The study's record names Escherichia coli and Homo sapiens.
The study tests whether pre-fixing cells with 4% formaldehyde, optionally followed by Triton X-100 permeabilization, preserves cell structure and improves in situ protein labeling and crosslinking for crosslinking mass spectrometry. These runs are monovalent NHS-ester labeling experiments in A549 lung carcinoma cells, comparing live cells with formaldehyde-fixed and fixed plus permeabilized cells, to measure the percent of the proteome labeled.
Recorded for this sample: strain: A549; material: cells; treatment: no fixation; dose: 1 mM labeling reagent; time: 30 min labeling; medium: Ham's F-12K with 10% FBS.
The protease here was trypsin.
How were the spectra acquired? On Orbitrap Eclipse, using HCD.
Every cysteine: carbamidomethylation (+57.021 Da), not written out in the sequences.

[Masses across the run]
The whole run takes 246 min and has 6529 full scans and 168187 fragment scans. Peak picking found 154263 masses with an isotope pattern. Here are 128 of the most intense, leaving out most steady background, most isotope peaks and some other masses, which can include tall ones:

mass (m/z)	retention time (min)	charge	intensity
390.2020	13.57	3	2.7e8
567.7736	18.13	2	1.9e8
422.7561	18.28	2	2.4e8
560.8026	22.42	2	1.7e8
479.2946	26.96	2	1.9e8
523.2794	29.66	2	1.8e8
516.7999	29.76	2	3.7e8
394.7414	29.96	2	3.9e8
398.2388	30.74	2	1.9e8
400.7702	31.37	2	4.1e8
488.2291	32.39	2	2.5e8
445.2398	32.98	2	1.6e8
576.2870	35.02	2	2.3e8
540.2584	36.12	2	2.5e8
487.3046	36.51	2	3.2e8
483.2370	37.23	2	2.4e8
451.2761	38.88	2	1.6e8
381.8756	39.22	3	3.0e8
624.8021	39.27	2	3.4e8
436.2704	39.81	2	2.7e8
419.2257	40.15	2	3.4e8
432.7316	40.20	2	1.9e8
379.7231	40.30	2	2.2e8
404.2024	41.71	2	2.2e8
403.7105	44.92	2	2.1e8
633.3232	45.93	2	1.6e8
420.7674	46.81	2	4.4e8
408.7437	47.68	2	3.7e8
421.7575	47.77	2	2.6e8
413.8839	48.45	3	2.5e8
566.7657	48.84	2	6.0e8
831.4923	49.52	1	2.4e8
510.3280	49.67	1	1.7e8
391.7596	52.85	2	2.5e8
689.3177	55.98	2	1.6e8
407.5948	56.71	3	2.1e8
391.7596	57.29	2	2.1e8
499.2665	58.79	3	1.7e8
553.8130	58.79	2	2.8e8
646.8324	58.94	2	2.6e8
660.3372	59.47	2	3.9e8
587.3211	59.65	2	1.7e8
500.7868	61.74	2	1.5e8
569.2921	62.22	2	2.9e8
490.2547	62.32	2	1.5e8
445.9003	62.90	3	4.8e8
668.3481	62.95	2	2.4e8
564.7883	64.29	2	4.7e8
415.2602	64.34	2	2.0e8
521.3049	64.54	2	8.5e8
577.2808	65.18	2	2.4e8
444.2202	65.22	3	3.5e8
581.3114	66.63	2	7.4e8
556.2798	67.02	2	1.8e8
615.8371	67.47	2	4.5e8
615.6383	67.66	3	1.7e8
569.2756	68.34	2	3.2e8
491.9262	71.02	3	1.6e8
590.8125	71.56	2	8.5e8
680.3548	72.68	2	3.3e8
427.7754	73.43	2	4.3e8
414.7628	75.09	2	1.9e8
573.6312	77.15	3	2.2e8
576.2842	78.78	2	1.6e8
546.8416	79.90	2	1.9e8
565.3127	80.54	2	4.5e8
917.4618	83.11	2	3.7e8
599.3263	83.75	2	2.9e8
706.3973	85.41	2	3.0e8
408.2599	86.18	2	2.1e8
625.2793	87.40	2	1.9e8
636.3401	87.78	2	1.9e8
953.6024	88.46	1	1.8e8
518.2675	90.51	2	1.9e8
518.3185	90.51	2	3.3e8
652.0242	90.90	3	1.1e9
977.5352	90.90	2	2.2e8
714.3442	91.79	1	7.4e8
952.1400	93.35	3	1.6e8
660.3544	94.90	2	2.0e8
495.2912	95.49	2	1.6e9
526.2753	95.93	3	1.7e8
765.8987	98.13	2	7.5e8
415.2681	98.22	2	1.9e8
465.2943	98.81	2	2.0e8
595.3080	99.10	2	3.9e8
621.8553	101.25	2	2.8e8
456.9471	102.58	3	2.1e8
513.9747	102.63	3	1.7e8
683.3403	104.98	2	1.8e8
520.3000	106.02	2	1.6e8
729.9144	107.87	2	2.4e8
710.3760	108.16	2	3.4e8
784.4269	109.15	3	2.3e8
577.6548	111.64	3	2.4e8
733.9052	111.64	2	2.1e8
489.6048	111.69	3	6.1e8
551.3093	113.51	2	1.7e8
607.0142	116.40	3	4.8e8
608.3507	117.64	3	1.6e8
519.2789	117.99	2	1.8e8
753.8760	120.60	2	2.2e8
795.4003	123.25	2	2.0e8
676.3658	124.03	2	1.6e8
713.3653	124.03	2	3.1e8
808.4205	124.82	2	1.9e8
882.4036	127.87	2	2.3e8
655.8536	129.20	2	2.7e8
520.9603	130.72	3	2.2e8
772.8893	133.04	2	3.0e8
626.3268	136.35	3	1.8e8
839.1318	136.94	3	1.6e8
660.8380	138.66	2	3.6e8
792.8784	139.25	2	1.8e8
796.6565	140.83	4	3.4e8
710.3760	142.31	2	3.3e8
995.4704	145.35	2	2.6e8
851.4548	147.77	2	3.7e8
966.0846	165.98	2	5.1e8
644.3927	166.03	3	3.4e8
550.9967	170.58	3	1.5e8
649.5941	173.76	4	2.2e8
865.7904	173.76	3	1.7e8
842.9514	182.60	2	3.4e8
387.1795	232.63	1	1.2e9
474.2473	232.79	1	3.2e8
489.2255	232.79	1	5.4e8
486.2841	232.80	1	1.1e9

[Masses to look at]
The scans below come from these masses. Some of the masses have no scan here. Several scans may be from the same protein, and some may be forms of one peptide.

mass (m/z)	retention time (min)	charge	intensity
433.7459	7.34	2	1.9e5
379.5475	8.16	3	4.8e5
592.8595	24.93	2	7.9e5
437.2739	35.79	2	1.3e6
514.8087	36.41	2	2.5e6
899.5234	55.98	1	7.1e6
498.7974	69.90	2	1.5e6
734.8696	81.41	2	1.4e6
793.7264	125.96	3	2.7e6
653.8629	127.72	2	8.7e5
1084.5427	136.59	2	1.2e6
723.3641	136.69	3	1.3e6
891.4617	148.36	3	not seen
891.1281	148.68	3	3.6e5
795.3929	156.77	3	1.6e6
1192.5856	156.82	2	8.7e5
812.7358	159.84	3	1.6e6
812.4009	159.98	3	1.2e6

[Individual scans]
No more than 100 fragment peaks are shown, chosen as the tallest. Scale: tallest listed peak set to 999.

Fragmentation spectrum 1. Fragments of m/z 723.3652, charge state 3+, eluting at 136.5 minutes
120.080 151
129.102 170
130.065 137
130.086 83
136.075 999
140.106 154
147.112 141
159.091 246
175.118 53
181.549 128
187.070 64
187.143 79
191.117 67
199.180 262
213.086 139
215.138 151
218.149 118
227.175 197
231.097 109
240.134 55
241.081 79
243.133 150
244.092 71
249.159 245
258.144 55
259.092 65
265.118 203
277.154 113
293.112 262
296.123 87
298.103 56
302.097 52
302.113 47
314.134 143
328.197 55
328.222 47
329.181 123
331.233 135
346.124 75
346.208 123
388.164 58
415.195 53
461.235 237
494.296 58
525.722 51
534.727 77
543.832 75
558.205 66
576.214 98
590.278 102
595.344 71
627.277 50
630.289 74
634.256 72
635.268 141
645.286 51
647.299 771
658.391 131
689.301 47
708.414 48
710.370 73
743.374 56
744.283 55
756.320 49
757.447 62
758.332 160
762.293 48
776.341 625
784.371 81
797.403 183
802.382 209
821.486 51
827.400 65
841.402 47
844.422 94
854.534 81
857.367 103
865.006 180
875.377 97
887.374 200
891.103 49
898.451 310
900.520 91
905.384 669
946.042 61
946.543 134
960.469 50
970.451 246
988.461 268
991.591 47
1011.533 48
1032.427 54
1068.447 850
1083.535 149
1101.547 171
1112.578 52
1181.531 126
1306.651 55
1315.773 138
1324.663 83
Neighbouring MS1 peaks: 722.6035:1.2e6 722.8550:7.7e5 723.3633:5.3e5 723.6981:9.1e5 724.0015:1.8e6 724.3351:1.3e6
Likeliest peptide: LEICNLTPDTLTSDTYK(prop)K - probable
Peak labels: 147.112 y1 | 331.233 y2 | 494.296 y3 | 595.344 y4 | 710.370 y5 | 797.403 y6 | 898.451 y7 | 1011.533 y8 | 1112.578 y9 | 1324.663 y11 | 243.133 b2 | 630.289 b5 | 743.374 b6 | 844.422 b7 | 129.102 y1-H2O | 130.086 y1-NH3 | 1306.651 y11-H2O | 827.400 b7-NH3 | 215.138 a2 | 328.222 a3 | 296.123 internal TPD-H2O | 314.134 internal TPD | 329.181 internal NLT | 388.164 internal ICN | 136.075 imm Y

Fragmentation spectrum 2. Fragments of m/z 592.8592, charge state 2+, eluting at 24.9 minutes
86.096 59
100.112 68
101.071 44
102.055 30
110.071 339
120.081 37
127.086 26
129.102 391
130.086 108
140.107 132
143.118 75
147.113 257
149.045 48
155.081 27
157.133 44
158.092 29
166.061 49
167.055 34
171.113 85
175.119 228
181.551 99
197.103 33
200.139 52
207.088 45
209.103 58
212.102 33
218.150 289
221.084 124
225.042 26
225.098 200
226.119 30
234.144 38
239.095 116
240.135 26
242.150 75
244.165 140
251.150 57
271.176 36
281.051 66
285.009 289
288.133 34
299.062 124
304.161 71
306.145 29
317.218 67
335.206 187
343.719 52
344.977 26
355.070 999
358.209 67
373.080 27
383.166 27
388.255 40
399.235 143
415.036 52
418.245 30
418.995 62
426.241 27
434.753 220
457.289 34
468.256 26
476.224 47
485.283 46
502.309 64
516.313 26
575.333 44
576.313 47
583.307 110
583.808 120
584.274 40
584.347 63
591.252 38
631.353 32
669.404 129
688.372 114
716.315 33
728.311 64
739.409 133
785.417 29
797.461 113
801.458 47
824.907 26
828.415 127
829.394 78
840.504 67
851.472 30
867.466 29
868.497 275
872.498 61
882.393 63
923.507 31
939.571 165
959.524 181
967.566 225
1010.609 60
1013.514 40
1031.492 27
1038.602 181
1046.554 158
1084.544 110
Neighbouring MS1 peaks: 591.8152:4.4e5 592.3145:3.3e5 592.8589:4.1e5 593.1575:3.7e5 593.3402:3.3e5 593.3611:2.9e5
Likeliest peptide: RSQLK(prop)QAVAK - probable
Peak labels: 147.113 y1 | 218.150 y2 | 317.218 y3 | 388.255 y4 | 516.313 y5 | 485.283 b4 | 669.404 b5 | 335.206 b5++ | 797.461 b6 | 399.235 b6++ | 868.497 b7 | 434.753 b7++ | 967.566 b8 | 1038.602 b9 | 129.102 y1-H2O | 130.086 y1-NH3 | 200.139 y2-H2O | 468.256 b4-NH3 | 851.472 b7-NH3 | 426.241 b7-NH3++ | 457.289 a4 | 840.504 a7 | 939.571 a8 | 1010.609 a9 | 584.347 parent-NH3++ | 242.150 internal AVA | 86.096 imm L/I | 101.071 imm Q

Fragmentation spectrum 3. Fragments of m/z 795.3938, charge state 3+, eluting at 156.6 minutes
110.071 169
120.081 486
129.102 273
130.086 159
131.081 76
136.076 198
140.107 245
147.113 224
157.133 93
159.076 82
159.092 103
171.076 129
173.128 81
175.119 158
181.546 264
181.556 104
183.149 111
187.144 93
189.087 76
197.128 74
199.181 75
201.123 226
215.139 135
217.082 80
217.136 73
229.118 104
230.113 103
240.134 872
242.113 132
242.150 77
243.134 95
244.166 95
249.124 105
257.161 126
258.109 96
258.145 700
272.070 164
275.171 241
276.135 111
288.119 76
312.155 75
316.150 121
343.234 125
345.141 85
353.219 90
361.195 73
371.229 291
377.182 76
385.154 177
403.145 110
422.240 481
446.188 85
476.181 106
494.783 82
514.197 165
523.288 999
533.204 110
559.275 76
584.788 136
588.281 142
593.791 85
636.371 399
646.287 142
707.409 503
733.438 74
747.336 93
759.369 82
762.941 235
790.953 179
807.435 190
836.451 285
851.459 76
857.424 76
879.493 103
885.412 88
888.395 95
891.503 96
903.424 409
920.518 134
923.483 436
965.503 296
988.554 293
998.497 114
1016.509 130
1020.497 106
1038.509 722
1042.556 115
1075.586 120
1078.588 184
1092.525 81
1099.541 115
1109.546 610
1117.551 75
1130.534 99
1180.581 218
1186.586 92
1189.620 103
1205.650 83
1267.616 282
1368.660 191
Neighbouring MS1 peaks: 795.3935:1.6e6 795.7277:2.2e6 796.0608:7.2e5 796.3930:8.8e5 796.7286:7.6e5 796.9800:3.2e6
Likeliest peptide: GSLLGCSIDITSAADSEAITFQK - secure
Peak labels: 147.113 y1 | 275.171 y2 | 422.240 y3 | 523.288 y4 | 636.371 y5 | 707.409 y6 | 836.451 y7 | 923.483 y8 | 1038.509 y9 | 1109.546 y10 | 1180.581 y11 | 1267.616 y12 | 1368.660 y13 | 258.145 b3 | 371.229 b4 | 588.281 b6 | 903.424 b9 | 1016.509 b10 | 1117.551 b11 | 129.102 y1-H2O | 130.086 y1-NH3 | 257.161 y2-H2O | 1020.497 y9-H2O | 1092.525 y10-NH3 | 240.134 b3-H2O | 353.219 b4-H2O | 885.412 b9-H2O | 998.497 b10-H2O | 1099.541 b11-H2O | 1186.586 b12-H2O | 343.234 a4 | 131.081 internal SA-CO | 159.076 internal SA | 171.076 internal TS-H2O | 173.128 internal SL-CO | 187.144 internal IT-CO | 189.087 internal TS | 197.128 internal IT-H2O | 201.123 internal SL | 215.139 internal IT | 217.082 internal SE | 229.118 internal ID | 230.113 internal SAA | 249.124 internal TF | 258.109 internal AAD | 276.135 internal FQ | 288.119 internal SEA | 316.150 internal SID | 345.141 internal SAAD | 377.182 internal TFQ | 403.145 internal ADSE | 476.181 internal CSID | 120.081 imm F

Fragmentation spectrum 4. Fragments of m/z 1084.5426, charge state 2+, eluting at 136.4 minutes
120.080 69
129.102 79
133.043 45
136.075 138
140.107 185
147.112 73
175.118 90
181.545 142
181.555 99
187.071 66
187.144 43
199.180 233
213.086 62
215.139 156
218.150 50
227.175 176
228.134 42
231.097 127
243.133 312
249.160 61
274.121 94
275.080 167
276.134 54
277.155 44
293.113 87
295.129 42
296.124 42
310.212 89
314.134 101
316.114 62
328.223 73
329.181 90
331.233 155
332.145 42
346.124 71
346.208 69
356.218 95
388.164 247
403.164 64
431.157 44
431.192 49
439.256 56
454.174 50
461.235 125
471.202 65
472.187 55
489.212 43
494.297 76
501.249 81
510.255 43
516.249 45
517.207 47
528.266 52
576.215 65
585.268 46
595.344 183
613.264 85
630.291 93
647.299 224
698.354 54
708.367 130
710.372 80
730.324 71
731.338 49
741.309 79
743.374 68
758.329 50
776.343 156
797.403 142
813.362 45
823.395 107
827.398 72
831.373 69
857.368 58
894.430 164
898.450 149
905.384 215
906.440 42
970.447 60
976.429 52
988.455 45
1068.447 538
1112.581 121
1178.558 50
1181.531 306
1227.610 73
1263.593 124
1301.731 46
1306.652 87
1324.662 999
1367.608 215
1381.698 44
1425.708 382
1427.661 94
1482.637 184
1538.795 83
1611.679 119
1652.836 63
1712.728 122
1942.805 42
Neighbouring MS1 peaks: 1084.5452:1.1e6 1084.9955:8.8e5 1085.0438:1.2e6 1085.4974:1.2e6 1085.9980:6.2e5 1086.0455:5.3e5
The same neutral mass as scan 1, in a different charge state and at about the same time. The peaks in common include scan 1's y2, y3, y4, y5, y6, y7, y9 and y11.
Likeliest peptide: LEICNLTPDTLTSDTYK(prop)K - probable
Peak labels: 147.112 y1 | 331.233 y2 | 494.297 y3 | 595.344 y4 | 710.372 y5 | 797.403 y6 | 898.450 y7 | 1112.581 y9 | 1227.610 y10 | 1324.662 y11 | 1425.708 y12 | 1538.795 y13 | 1652.836 y14 | 243.133 b2 | 356.218 b3 | 516.249 b4 | 630.291 b5 | 743.374 b6 | 129.102 y1-H2O | 1306.652 y11-H2O | 613.264 b5-NH3 | 827.398 b7-NH3 | 215.139 a2 | 328.223 a3 | 296.124 internal TPD-H2O | 314.134 internal TPD | 329.181 internal NLT | 388.164 internal ICN | 403.164 internal EIC | 489.212 internal CNLT | 501.249 internal ICNL | 517.207 internal EICN | 528.266 internal PDTLT | 133.043 imm C(cam) | 136.075 imm Y

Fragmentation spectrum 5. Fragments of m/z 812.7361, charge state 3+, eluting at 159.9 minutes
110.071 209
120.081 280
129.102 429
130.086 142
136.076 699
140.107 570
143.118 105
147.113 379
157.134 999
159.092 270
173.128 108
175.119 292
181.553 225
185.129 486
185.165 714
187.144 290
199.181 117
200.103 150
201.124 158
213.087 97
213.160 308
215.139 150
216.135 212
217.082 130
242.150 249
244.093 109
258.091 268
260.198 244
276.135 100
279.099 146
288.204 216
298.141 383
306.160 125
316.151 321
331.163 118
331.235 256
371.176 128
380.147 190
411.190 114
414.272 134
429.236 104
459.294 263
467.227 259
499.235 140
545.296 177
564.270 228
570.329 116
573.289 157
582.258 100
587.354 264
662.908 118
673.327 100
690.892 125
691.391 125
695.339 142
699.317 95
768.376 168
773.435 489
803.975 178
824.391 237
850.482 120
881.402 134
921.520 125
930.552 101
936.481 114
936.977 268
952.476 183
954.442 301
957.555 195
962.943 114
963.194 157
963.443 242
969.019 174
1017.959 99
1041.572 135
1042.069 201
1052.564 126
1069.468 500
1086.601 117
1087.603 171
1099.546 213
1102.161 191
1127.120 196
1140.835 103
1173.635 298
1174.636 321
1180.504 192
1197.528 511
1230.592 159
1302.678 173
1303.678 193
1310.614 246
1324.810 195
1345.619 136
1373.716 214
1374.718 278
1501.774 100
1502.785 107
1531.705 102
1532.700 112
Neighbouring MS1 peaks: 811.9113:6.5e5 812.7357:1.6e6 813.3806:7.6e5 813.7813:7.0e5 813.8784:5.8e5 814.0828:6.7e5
Likeliest peptide: AIYDTPCIQAESEK(prop)WQQALK selected as M+1 - probable
Peak labels: 147.113 y1 | 260.198 y2 | 331.235 y3 | 459.294 y4 | 587.354 y5 | 773.435 y6 | 957.555 y7 | 1086.601 y8 | 1173.635 y9 | 1302.678 y10 | 1373.716 y11 | 1501.774 y12 | 936.481 y15++ | 185.129 b2 | 564.270 b5 | 129.102 y1-H2O | 130.086 y1-NH3 | 570.329 y5-NH3 | 157.134 a2 | 371.176 internal PCI | 380.147 internal YDT | 499.235 internal PCIQ | 699.317 internal PCIQAE | 136.076 imm Y | 159.092 imm W | 936.977 y15++ isotope | 1087.603 y8 isotope | 1174.636 y9 isotope | 1303.678 y10 isotope | 1374.718 y11 isotope | 1502.785 y12 isotope

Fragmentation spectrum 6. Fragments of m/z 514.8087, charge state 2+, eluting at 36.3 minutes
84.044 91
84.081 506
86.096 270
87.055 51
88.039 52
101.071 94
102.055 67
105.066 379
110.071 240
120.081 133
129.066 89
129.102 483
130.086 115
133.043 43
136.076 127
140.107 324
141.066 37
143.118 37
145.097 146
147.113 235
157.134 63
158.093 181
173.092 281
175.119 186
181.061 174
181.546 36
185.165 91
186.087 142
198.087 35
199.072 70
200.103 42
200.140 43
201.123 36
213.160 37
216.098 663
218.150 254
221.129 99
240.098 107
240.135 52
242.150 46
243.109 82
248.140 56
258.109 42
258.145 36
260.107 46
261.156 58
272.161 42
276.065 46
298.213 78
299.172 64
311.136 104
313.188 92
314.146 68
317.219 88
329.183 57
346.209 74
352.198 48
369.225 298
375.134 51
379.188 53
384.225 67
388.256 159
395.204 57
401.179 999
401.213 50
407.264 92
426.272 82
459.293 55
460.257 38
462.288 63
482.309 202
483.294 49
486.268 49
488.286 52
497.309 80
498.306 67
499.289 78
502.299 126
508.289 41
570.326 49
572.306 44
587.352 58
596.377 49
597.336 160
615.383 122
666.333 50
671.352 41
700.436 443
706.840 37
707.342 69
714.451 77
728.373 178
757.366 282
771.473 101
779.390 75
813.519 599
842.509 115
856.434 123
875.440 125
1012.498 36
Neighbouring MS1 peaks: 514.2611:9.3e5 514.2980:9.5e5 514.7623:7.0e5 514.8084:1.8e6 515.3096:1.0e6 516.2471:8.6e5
Compared with scan 2, the neutral mass is about 156.10 Da lighter. Shared peaks include that scan's y1, y2, y3 and y4. Shifted by that mass: scan 2's b4 to 329.183 (b3 here).
Likeliest peptide: SQLK(prop)QAVAK - probable
Peak labels: 147.113 y1 | 218.150 y2 | 317.219 y3 | 388.256 y4 | 700.436 y6 | 813.519 y7 | 407.264 y7++ | 216.098 b2 | 329.183 b3 | 129.102 y1-H2O | 130.086 y1-NH3 | 200.140 y2-H2O | 201.123 y2-NH3 | 499.289 y5-NH3 | 198.087 b2-H2O | 199.072 b2-NH3 | 242.150 internal AVA | 299.172 internal QAV | 384.225 internal K(prop)QA | 426.272 internal QLK(prop) | 483.294 internal K(prop)QAV | 497.309 internal LK(prop)QA | 84.044 imm Q-NH3 | 84.081 imm K-NH3 | 86.096 imm L/I | 101.071 imm Q

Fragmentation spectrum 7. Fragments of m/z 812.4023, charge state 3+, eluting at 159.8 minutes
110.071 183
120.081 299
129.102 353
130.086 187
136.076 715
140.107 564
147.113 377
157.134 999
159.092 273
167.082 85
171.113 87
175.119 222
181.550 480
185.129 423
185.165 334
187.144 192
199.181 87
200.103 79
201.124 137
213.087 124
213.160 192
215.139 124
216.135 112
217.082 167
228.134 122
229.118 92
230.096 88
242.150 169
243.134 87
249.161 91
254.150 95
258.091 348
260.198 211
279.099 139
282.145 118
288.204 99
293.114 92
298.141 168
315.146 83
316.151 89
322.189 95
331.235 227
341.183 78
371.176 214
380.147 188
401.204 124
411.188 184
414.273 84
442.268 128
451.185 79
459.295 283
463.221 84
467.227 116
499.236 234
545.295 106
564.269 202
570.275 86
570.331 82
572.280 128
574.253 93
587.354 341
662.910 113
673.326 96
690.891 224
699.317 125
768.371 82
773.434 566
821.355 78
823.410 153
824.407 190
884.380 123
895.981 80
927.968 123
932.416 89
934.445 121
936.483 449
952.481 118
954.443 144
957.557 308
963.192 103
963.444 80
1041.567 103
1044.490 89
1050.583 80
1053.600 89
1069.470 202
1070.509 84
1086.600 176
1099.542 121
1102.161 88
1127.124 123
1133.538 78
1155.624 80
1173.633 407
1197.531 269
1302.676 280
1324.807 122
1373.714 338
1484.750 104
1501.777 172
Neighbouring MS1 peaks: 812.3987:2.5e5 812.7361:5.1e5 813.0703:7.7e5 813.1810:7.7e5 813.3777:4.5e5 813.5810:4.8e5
Likeliest peptide: AIYDTPCIQAESEK(prop)WQQALK - probable
Peak labels: 147.113 y1 | 260.198 y2 | 331.235 y3 | 459.295 y4 | 587.354 y5 | 773.434 y6 | 957.557 y7 | 1086.600 y8 | 1173.633 y9 | 1302.676 y10 | 1373.714 y11 | 1501.777 y12 | 936.483 y15++ | 185.129 b2 | 463.221 b4 | 564.269 b5 | 821.355 b7 | 934.445 b8 | 1133.538 b10 | 129.102 y1-H2O | 130.086 y1-NH3 | 442.268 y4-NH3 | 570.331 y5-NH3 | 1155.624 y9-H2O | 1484.750 y12-NH3 | 927.968 y15-NH3++ | 1044.490 b9-H2O | 157.134 a2 | 200.103 internal QA | 217.082 internal DT | 230.096 internal PC-CO | 242.150 internal IQ | 258.091 internal PC | 279.099 internal YD | 315.146 internal WQ | 371.176 internal PCI | 380.147 internal YDT | 401.204 internal SEK(prop) | 499.236 internal PCIQ | 570.275 internal PCIQA | 699.317 internal PCIQAE | 136.076 imm Y | 159.092 imm W

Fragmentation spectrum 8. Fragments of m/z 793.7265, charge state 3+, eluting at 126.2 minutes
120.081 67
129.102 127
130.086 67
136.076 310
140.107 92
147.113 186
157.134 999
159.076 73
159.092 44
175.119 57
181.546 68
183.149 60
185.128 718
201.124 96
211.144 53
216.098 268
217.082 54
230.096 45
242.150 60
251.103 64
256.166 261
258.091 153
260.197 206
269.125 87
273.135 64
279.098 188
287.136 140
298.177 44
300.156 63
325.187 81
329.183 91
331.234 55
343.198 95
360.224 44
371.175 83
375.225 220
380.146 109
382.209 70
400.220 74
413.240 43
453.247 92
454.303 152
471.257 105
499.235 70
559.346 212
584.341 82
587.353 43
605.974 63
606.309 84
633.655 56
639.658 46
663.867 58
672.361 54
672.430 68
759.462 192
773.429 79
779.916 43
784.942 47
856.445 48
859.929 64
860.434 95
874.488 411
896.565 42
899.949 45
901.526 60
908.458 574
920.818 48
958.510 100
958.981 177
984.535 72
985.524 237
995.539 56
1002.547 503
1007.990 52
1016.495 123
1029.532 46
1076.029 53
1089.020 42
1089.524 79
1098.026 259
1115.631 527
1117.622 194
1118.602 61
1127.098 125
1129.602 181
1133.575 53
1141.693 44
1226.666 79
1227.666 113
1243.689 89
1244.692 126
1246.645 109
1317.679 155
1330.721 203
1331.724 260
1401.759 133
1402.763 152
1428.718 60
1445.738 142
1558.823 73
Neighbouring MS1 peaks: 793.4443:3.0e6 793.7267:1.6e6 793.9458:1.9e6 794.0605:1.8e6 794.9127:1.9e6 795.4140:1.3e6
Relative to scan 7, this peptide measures about 56.03 Da lighter. Recurring here: that scan's b2, y1, y2, y3, y5 and y6. Shifted by that mass, divided by the ion's charge: that scan's y7 to 901.526, y10 to 1246.645, y11 to 1317.679, y12 to 1445.738, y15++ to 908.458.
Likeliest peptide: AIYDTPCIQAESEKWQQALK - secure
Peak labels: 147.113 y1 | 260.197 y2 | 331.234 y3 | 587.353 y5 | 773.429 y6 | 901.526 y7 | 1246.645 y10 | 1317.679 y11 | 1445.738 y12 | 1558.823 y13 | 779.916 y13++ | 859.929 y14++ | 908.458 y15++ | 958.981 y16++ | 1016.495 y17++ | 1098.026 y18++ | 185.128 b2 | 129.102 y1-H2O | 130.086 y1-NH3 | 1428.718 y12-NH3 | 899.949 y15-NH3++ | 1007.990 y17-NH3++ | 1089.020 y18-H2O++ | 157.134 a2 | 371.175 internal PCI | 380.146 internal YDT | 499.235 internal PCIQ | 136.076 imm Y | 159.092 imm W | 860.434 y14++ isotope | 1089.524 y18-H2O++ isotope

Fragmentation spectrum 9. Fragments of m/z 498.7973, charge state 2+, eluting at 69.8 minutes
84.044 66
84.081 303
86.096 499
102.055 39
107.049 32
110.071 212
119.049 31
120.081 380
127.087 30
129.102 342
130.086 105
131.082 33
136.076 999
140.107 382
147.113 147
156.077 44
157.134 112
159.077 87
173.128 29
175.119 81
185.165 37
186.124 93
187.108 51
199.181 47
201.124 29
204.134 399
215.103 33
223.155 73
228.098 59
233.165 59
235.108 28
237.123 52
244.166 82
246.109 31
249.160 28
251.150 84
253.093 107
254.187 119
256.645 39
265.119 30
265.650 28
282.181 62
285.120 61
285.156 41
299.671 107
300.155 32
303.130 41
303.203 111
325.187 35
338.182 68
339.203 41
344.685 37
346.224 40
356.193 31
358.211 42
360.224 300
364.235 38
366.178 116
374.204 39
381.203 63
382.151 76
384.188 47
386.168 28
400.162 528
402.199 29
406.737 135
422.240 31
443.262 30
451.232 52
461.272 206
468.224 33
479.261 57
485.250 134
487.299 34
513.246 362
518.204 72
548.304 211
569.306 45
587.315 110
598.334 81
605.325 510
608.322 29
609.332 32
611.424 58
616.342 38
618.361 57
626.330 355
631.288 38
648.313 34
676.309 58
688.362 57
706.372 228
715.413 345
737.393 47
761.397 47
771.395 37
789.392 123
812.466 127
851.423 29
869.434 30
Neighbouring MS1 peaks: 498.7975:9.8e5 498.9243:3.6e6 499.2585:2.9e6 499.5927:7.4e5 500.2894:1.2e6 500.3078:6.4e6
Likeliest peptide: K(prop)PPPNLFK - uncertain
Peak labels: 147.113 y1 | 618.361 y5 | 715.413 y6 | 358.211 y6++ | 812.466 y7 | 406.737 y7++ | 282.181 b2 | 129.102 y1-H2O | 130.086 y1-NH3 | 157.134 a1 | 254.187 a2 | 84.081 imm K-NH3 | 86.096 imm L/I | 120.081 imm F

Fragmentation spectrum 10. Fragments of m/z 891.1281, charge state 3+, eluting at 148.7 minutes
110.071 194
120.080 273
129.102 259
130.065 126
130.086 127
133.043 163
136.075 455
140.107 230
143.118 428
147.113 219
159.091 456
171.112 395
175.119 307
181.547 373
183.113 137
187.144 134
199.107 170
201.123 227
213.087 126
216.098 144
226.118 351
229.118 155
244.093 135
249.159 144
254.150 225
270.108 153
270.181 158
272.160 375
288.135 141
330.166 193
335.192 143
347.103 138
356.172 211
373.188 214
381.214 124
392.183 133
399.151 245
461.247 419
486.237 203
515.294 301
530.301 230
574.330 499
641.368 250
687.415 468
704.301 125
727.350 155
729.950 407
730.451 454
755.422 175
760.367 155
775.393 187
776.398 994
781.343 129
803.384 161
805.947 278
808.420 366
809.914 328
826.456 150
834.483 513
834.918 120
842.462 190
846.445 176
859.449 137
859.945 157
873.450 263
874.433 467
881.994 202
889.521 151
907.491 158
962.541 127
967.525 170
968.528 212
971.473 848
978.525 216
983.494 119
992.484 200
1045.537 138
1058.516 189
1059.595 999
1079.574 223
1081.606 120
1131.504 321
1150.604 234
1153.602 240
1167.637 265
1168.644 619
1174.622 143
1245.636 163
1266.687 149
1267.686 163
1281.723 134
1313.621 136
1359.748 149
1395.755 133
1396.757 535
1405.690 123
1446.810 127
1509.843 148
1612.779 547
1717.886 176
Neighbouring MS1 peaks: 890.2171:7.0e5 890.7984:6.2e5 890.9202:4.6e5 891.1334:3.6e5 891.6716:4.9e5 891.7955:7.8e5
Likeliest peptide: GIEWK(prop)RPTEICADPQFIIGGATR - probable
Peak labels: 175.119 y1 | 461.247 y5 | 574.330 y6 | 687.415 y7 | 834.483 y8 | 962.541 y9 | 1059.595 y10 | 530.301 y10++ | 1174.622 y11 | 1405.690 y13 | 171.112 b2 | 486.237 b4 | 826.456 b6 | 1153.602 b9 | 1266.687 b10 | 1612.779 b13 | 143.118 a2 | 272.160 a3 | 347.103 internal CAD | 373.188 internal PQF | 120.080 imm F | 133.043 imm C(cam) | 159.091 imm W | 1267.686 b10 isotope

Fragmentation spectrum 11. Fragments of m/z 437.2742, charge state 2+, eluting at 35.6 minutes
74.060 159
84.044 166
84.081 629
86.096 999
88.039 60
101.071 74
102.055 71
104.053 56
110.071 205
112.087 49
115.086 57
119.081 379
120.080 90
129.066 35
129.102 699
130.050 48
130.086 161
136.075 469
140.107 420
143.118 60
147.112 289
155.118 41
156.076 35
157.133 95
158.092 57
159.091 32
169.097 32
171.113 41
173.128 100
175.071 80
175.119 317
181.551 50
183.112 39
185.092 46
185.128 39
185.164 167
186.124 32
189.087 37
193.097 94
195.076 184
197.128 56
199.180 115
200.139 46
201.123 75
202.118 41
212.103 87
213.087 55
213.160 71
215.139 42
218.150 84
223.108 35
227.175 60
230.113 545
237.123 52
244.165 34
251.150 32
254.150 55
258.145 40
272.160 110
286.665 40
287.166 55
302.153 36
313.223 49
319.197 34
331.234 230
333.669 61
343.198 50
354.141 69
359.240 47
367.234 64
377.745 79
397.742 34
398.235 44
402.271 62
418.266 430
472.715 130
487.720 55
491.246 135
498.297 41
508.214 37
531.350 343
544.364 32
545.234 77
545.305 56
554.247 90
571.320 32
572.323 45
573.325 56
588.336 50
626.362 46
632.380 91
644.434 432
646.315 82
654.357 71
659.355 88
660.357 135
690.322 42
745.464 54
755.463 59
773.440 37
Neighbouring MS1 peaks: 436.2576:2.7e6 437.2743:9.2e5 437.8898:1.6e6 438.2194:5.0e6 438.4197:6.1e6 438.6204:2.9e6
Likeliest peptide: TQIISK(prop)K - probable
Peak labels: 147.112 y1 | 331.234 y2 | 418.266 y3 | 531.350 y4 | 644.434 y5 | 230.113 b2 | 343.198 b3 | 129.102 y1-H2O | 130.086 y1-NH3 | 313.223 y2-H2O | 755.463 y6-NH3 | 377.745 y6-H2O++ | 212.103 b2-H2O | 213.087 b2-NH3 | 74.060 a1 | 202.118 a2 | 84.044 imm Q-NH3 | 84.081 imm K-NH3 | 86.096 imm L/I | 101.071 imm Q

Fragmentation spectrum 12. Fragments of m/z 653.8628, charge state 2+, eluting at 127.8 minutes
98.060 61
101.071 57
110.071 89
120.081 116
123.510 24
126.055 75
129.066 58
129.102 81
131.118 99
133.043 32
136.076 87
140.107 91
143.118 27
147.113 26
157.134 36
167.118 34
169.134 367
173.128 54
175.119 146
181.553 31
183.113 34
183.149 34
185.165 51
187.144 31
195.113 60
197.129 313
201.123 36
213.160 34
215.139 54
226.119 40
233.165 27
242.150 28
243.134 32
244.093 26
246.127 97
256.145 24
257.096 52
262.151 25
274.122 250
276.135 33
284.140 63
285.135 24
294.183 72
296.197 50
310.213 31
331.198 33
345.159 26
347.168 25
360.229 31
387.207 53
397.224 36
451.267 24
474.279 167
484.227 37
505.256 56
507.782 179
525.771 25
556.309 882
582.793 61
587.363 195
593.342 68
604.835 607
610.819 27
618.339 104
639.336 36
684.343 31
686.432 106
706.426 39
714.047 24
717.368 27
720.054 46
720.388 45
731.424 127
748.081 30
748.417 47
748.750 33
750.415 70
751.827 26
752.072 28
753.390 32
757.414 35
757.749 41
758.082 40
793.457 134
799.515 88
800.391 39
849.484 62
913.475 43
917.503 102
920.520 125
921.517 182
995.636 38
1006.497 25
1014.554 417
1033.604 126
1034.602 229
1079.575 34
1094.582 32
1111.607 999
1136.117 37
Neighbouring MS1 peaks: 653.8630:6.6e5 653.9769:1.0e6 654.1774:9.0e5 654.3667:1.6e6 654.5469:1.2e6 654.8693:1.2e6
Likeliest peptide: LCLAVK(prop)DYIR - uncertain
Peak labels: 175.119 y1 | 451.267 y3 | 750.415 y5 | 849.484 y6 | 920.520 y7 | 1033.604 y8 | 274.122 b2 | 387.207 b3 | 246.127 a2 | 133.043 imm C(cam) | 136.076 imm Y

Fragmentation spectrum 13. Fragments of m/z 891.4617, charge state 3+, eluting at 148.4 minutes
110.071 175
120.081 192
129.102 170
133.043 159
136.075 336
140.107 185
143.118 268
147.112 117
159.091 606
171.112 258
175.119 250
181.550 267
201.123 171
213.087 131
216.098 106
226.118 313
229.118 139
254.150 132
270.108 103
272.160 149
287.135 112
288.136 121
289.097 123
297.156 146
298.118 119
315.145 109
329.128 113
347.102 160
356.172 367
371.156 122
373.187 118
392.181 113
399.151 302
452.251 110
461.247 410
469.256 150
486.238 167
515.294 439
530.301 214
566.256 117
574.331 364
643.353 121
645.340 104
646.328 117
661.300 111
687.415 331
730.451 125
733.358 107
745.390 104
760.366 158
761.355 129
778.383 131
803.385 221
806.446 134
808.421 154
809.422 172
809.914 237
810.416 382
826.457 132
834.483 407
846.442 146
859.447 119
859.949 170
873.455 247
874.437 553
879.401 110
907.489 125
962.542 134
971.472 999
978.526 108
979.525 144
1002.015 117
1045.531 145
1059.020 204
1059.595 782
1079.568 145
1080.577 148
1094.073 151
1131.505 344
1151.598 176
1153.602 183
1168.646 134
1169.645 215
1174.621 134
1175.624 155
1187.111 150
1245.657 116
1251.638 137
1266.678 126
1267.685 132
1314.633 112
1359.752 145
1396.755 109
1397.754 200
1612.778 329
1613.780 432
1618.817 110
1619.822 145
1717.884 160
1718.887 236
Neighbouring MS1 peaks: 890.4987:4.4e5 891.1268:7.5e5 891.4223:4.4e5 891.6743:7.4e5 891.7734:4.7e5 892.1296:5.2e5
Likeliest peptide: GIEWK(prop)RPTEICADPQFIIGGATR selected as M+1 - probable
Peak labels: 175.119 y1 | 461.247 y5 | 574.331 y6 | 687.415 y7 | 834.483 y8 | 962.542 y9 | 1059.595 y10 | 530.301 y10++ | 1174.621 y11 | 1245.657 y12 | 171.112 b2 | 486.238 b4 | 826.457 b6 | 1153.602 b9 | 1266.678 b10 | 1612.778 b13 | 143.118 a2 | 272.160 a3 | 287.135 internal GGAT | 347.102 internal CAD | 373.187 internal PQF | 120.081 imm F | 133.043 imm C(cam) | 159.091 imm W | 1175.624 y11 isotope | 1267.685 b10 isotope | 1613.780 b13 isotope

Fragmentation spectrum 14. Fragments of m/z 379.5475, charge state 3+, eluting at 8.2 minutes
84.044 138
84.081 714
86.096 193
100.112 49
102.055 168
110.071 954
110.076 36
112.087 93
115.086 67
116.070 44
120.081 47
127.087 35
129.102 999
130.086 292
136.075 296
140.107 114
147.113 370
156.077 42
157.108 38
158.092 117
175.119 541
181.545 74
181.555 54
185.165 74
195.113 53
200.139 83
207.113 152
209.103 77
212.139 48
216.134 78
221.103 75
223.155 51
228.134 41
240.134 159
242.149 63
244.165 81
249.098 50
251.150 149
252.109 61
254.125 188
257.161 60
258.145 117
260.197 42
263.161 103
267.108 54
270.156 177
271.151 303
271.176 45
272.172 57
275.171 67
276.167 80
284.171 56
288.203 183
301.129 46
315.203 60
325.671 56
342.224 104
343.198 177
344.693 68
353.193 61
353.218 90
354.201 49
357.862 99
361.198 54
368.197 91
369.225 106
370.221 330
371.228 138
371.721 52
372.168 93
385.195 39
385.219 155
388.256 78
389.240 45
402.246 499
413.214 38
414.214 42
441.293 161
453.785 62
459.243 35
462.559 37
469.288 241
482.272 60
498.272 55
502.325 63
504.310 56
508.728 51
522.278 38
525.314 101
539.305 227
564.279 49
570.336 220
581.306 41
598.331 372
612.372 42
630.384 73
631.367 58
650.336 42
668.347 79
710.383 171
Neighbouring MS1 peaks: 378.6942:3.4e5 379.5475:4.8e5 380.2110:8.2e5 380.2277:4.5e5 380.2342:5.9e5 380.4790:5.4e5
Likeliest peptide: NRVVEHNIR - secure
Peak labels: 175.119 y1 | 288.203 y2 | 402.246 y3 | 539.305 y4 | 270.156 y4++ | 668.347 y5 | 271.151 b2 | 370.221 b3 | 469.288 b4 | 598.331 b5 | 368.197 b6++ | 157.108 y1-H2O | 158.092 y1-NH3 | 271.176 y2-NH3 | 385.219 y3-NH3 | 522.278 y4-NH3 | 650.336 y5-H2O | 325.671 y5-H2O++ | 254.125 b2-NH3 | 353.193 b3-NH3 | 581.306 b5-NH3 | 342.224 a3 | 441.293 a4 | 570.336 a5 | 84.044 imm E-H2O | 86.096 imm L/I | 102.055 imm E | 110.071 imm H | 112.087 imm R-NH3
Probable second peptide in the scan: KAGLLEK (2+), giving 147.113 y1 | 200.139 b2 | 257.161 b3 | 389.240 y3 | 502.325 y4 | 612.372 b6 | 630.384 y6

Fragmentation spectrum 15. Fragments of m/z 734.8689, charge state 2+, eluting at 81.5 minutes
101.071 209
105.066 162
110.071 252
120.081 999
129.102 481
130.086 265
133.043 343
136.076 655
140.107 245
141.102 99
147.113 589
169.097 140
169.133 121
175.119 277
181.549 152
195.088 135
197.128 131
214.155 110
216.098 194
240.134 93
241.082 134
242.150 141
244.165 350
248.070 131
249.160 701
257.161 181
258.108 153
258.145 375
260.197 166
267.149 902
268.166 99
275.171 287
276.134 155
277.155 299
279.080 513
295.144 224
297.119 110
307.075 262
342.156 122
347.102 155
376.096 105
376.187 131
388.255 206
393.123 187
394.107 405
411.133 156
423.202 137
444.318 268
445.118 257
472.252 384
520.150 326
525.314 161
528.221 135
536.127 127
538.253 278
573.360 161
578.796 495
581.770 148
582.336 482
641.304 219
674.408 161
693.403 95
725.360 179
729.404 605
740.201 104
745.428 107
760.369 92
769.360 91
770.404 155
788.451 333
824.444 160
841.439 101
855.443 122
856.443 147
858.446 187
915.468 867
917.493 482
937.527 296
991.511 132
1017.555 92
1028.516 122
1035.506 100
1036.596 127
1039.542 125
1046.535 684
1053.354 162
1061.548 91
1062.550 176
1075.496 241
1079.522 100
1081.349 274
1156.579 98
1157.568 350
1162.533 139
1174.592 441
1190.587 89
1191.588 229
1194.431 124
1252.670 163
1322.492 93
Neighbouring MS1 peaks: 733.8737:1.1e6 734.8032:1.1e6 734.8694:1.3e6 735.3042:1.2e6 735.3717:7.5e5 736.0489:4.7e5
Likeliest peptide: FFQEENTEK(prop)LK - probable
Peak labels: 147.113 y1 | 260.197 y2 | 444.318 y3 | 573.360 y4 | 674.408 y5 | 788.451 y6 | 917.493 y7 | 1046.535 y8 | 1174.592 y9 | 295.144 b2 | 423.202 b3 | 129.102 y1-H2O | 130.086 y1-NH3 | 1028.516 y8-H2O | 1156.579 y9-H2O | 1157.568 y9-NH3 | 578.796 y9-H2O++ | 267.149 a2 | 101.071 imm Q | 120.081 imm F

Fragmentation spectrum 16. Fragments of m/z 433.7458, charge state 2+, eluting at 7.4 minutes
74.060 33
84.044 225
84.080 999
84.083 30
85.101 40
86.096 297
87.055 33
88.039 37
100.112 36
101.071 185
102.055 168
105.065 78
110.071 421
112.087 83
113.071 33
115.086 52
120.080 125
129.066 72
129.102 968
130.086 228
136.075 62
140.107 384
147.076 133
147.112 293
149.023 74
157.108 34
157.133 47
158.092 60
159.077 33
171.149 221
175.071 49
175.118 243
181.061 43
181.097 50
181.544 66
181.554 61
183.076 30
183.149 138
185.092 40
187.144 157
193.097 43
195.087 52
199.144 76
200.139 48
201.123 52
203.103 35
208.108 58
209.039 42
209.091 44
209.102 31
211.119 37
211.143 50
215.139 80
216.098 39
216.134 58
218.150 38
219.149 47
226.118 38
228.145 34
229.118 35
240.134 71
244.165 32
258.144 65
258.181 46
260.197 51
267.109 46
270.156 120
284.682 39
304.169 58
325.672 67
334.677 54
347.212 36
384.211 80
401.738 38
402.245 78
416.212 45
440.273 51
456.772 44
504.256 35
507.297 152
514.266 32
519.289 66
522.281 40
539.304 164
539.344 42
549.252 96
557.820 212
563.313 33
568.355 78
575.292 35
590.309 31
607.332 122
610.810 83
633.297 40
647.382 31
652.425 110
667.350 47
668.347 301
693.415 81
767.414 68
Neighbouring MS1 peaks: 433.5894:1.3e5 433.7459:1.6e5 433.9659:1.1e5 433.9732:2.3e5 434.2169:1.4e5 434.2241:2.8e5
Against scan 14, the neutral mass is about 270.14 Da lighter. Shared peaks include that scan's y1, y3, y4, y4++ and y5. Moved by the same mass: scan 14's b4 to 199.144 (b2 here).
Likeliest peptide: VVEHNIR - probable
Peak labels: 175.118 y1 | 402.245 y3 | 539.304 y4 | 270.156 y4++ | 668.347 y5 | 334.677 y5++ | 767.414 y6 | 384.211 y6++ | 199.144 b2 | 157.108 y1-H2O | 158.092 y1-NH3 | 522.281 y4-NH3 | 325.672 y5-H2O++ | 171.149 a2 | 84.044 imm E-H2O | 86.096 imm L/I | 87.055 imm N | 102.055 imm E | 110.071 imm H | 112.087 imm R-NH3

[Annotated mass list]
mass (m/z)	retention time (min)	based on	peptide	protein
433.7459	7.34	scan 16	VVEHNIR	PSMD12
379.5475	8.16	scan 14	NRVVEHNIR	PSMD12
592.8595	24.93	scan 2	RSQLK(prop)QAVAK	PSMD12
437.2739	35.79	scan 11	TQIISK(prop)K	PSMD12
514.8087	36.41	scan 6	SQLK(prop)QAVAK	PSMD12
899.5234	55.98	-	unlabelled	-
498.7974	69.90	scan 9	K(prop)PPPNLFK (only a guess)	CAPN2, if the peptide is right
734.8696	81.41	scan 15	FFQEENTEK(prop)LK	PSMD12
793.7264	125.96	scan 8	AIYDTPCIQAESEKWQQALK	PSMD12
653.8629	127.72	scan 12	LCLAVK(prop)DYIR (only a guess)	PSMD12, if the peptide is right
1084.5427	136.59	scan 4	LEICNLTPDTLTSDTYK(prop)K	CAPN2
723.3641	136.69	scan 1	LEICNLTPDTLTSDTYK(prop)K	CAPN2
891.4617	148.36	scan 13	GIEWK(prop)RPTEICADPQFIIGGATR selected as M+1	CAPN2
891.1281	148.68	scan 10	GIEWK(prop)RPTEICADPQFIIGGATR	CAPN2
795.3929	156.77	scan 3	GSLLGCSIDITSAADSEAITFQK	CAPN2
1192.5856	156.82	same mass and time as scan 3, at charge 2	GSLLGCSIDITSAADSEAITFQK	CAPN2
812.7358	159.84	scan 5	AIYDTPCIQAESEK(prop)WQQALK selected as M+1	PSMD12
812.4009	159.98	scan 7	AIYDTPCIQAESEK(prop)WQQALK	PSMD12

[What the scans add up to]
- Scans 1, 3, 4, 10 and 13: 3 peptides of Calpain-2 catalytic subunit (CAPN2, P17655). These scans cover residues 72-94, 235-257 and 338-355 of its 700 residues. Scan 9 may belong here too.
- Scans 2, 5, 6, 7, 8, 11, 14, 15 and 16: 7 peptides of 26S proteasome non-ATPase regulatory subunit 12 (PSMD12, O00232). These scans cover residues 94-103, 202-208, 213-223, 249-268 and 356-364 of its 456 residues. Scan 12 may belong here too.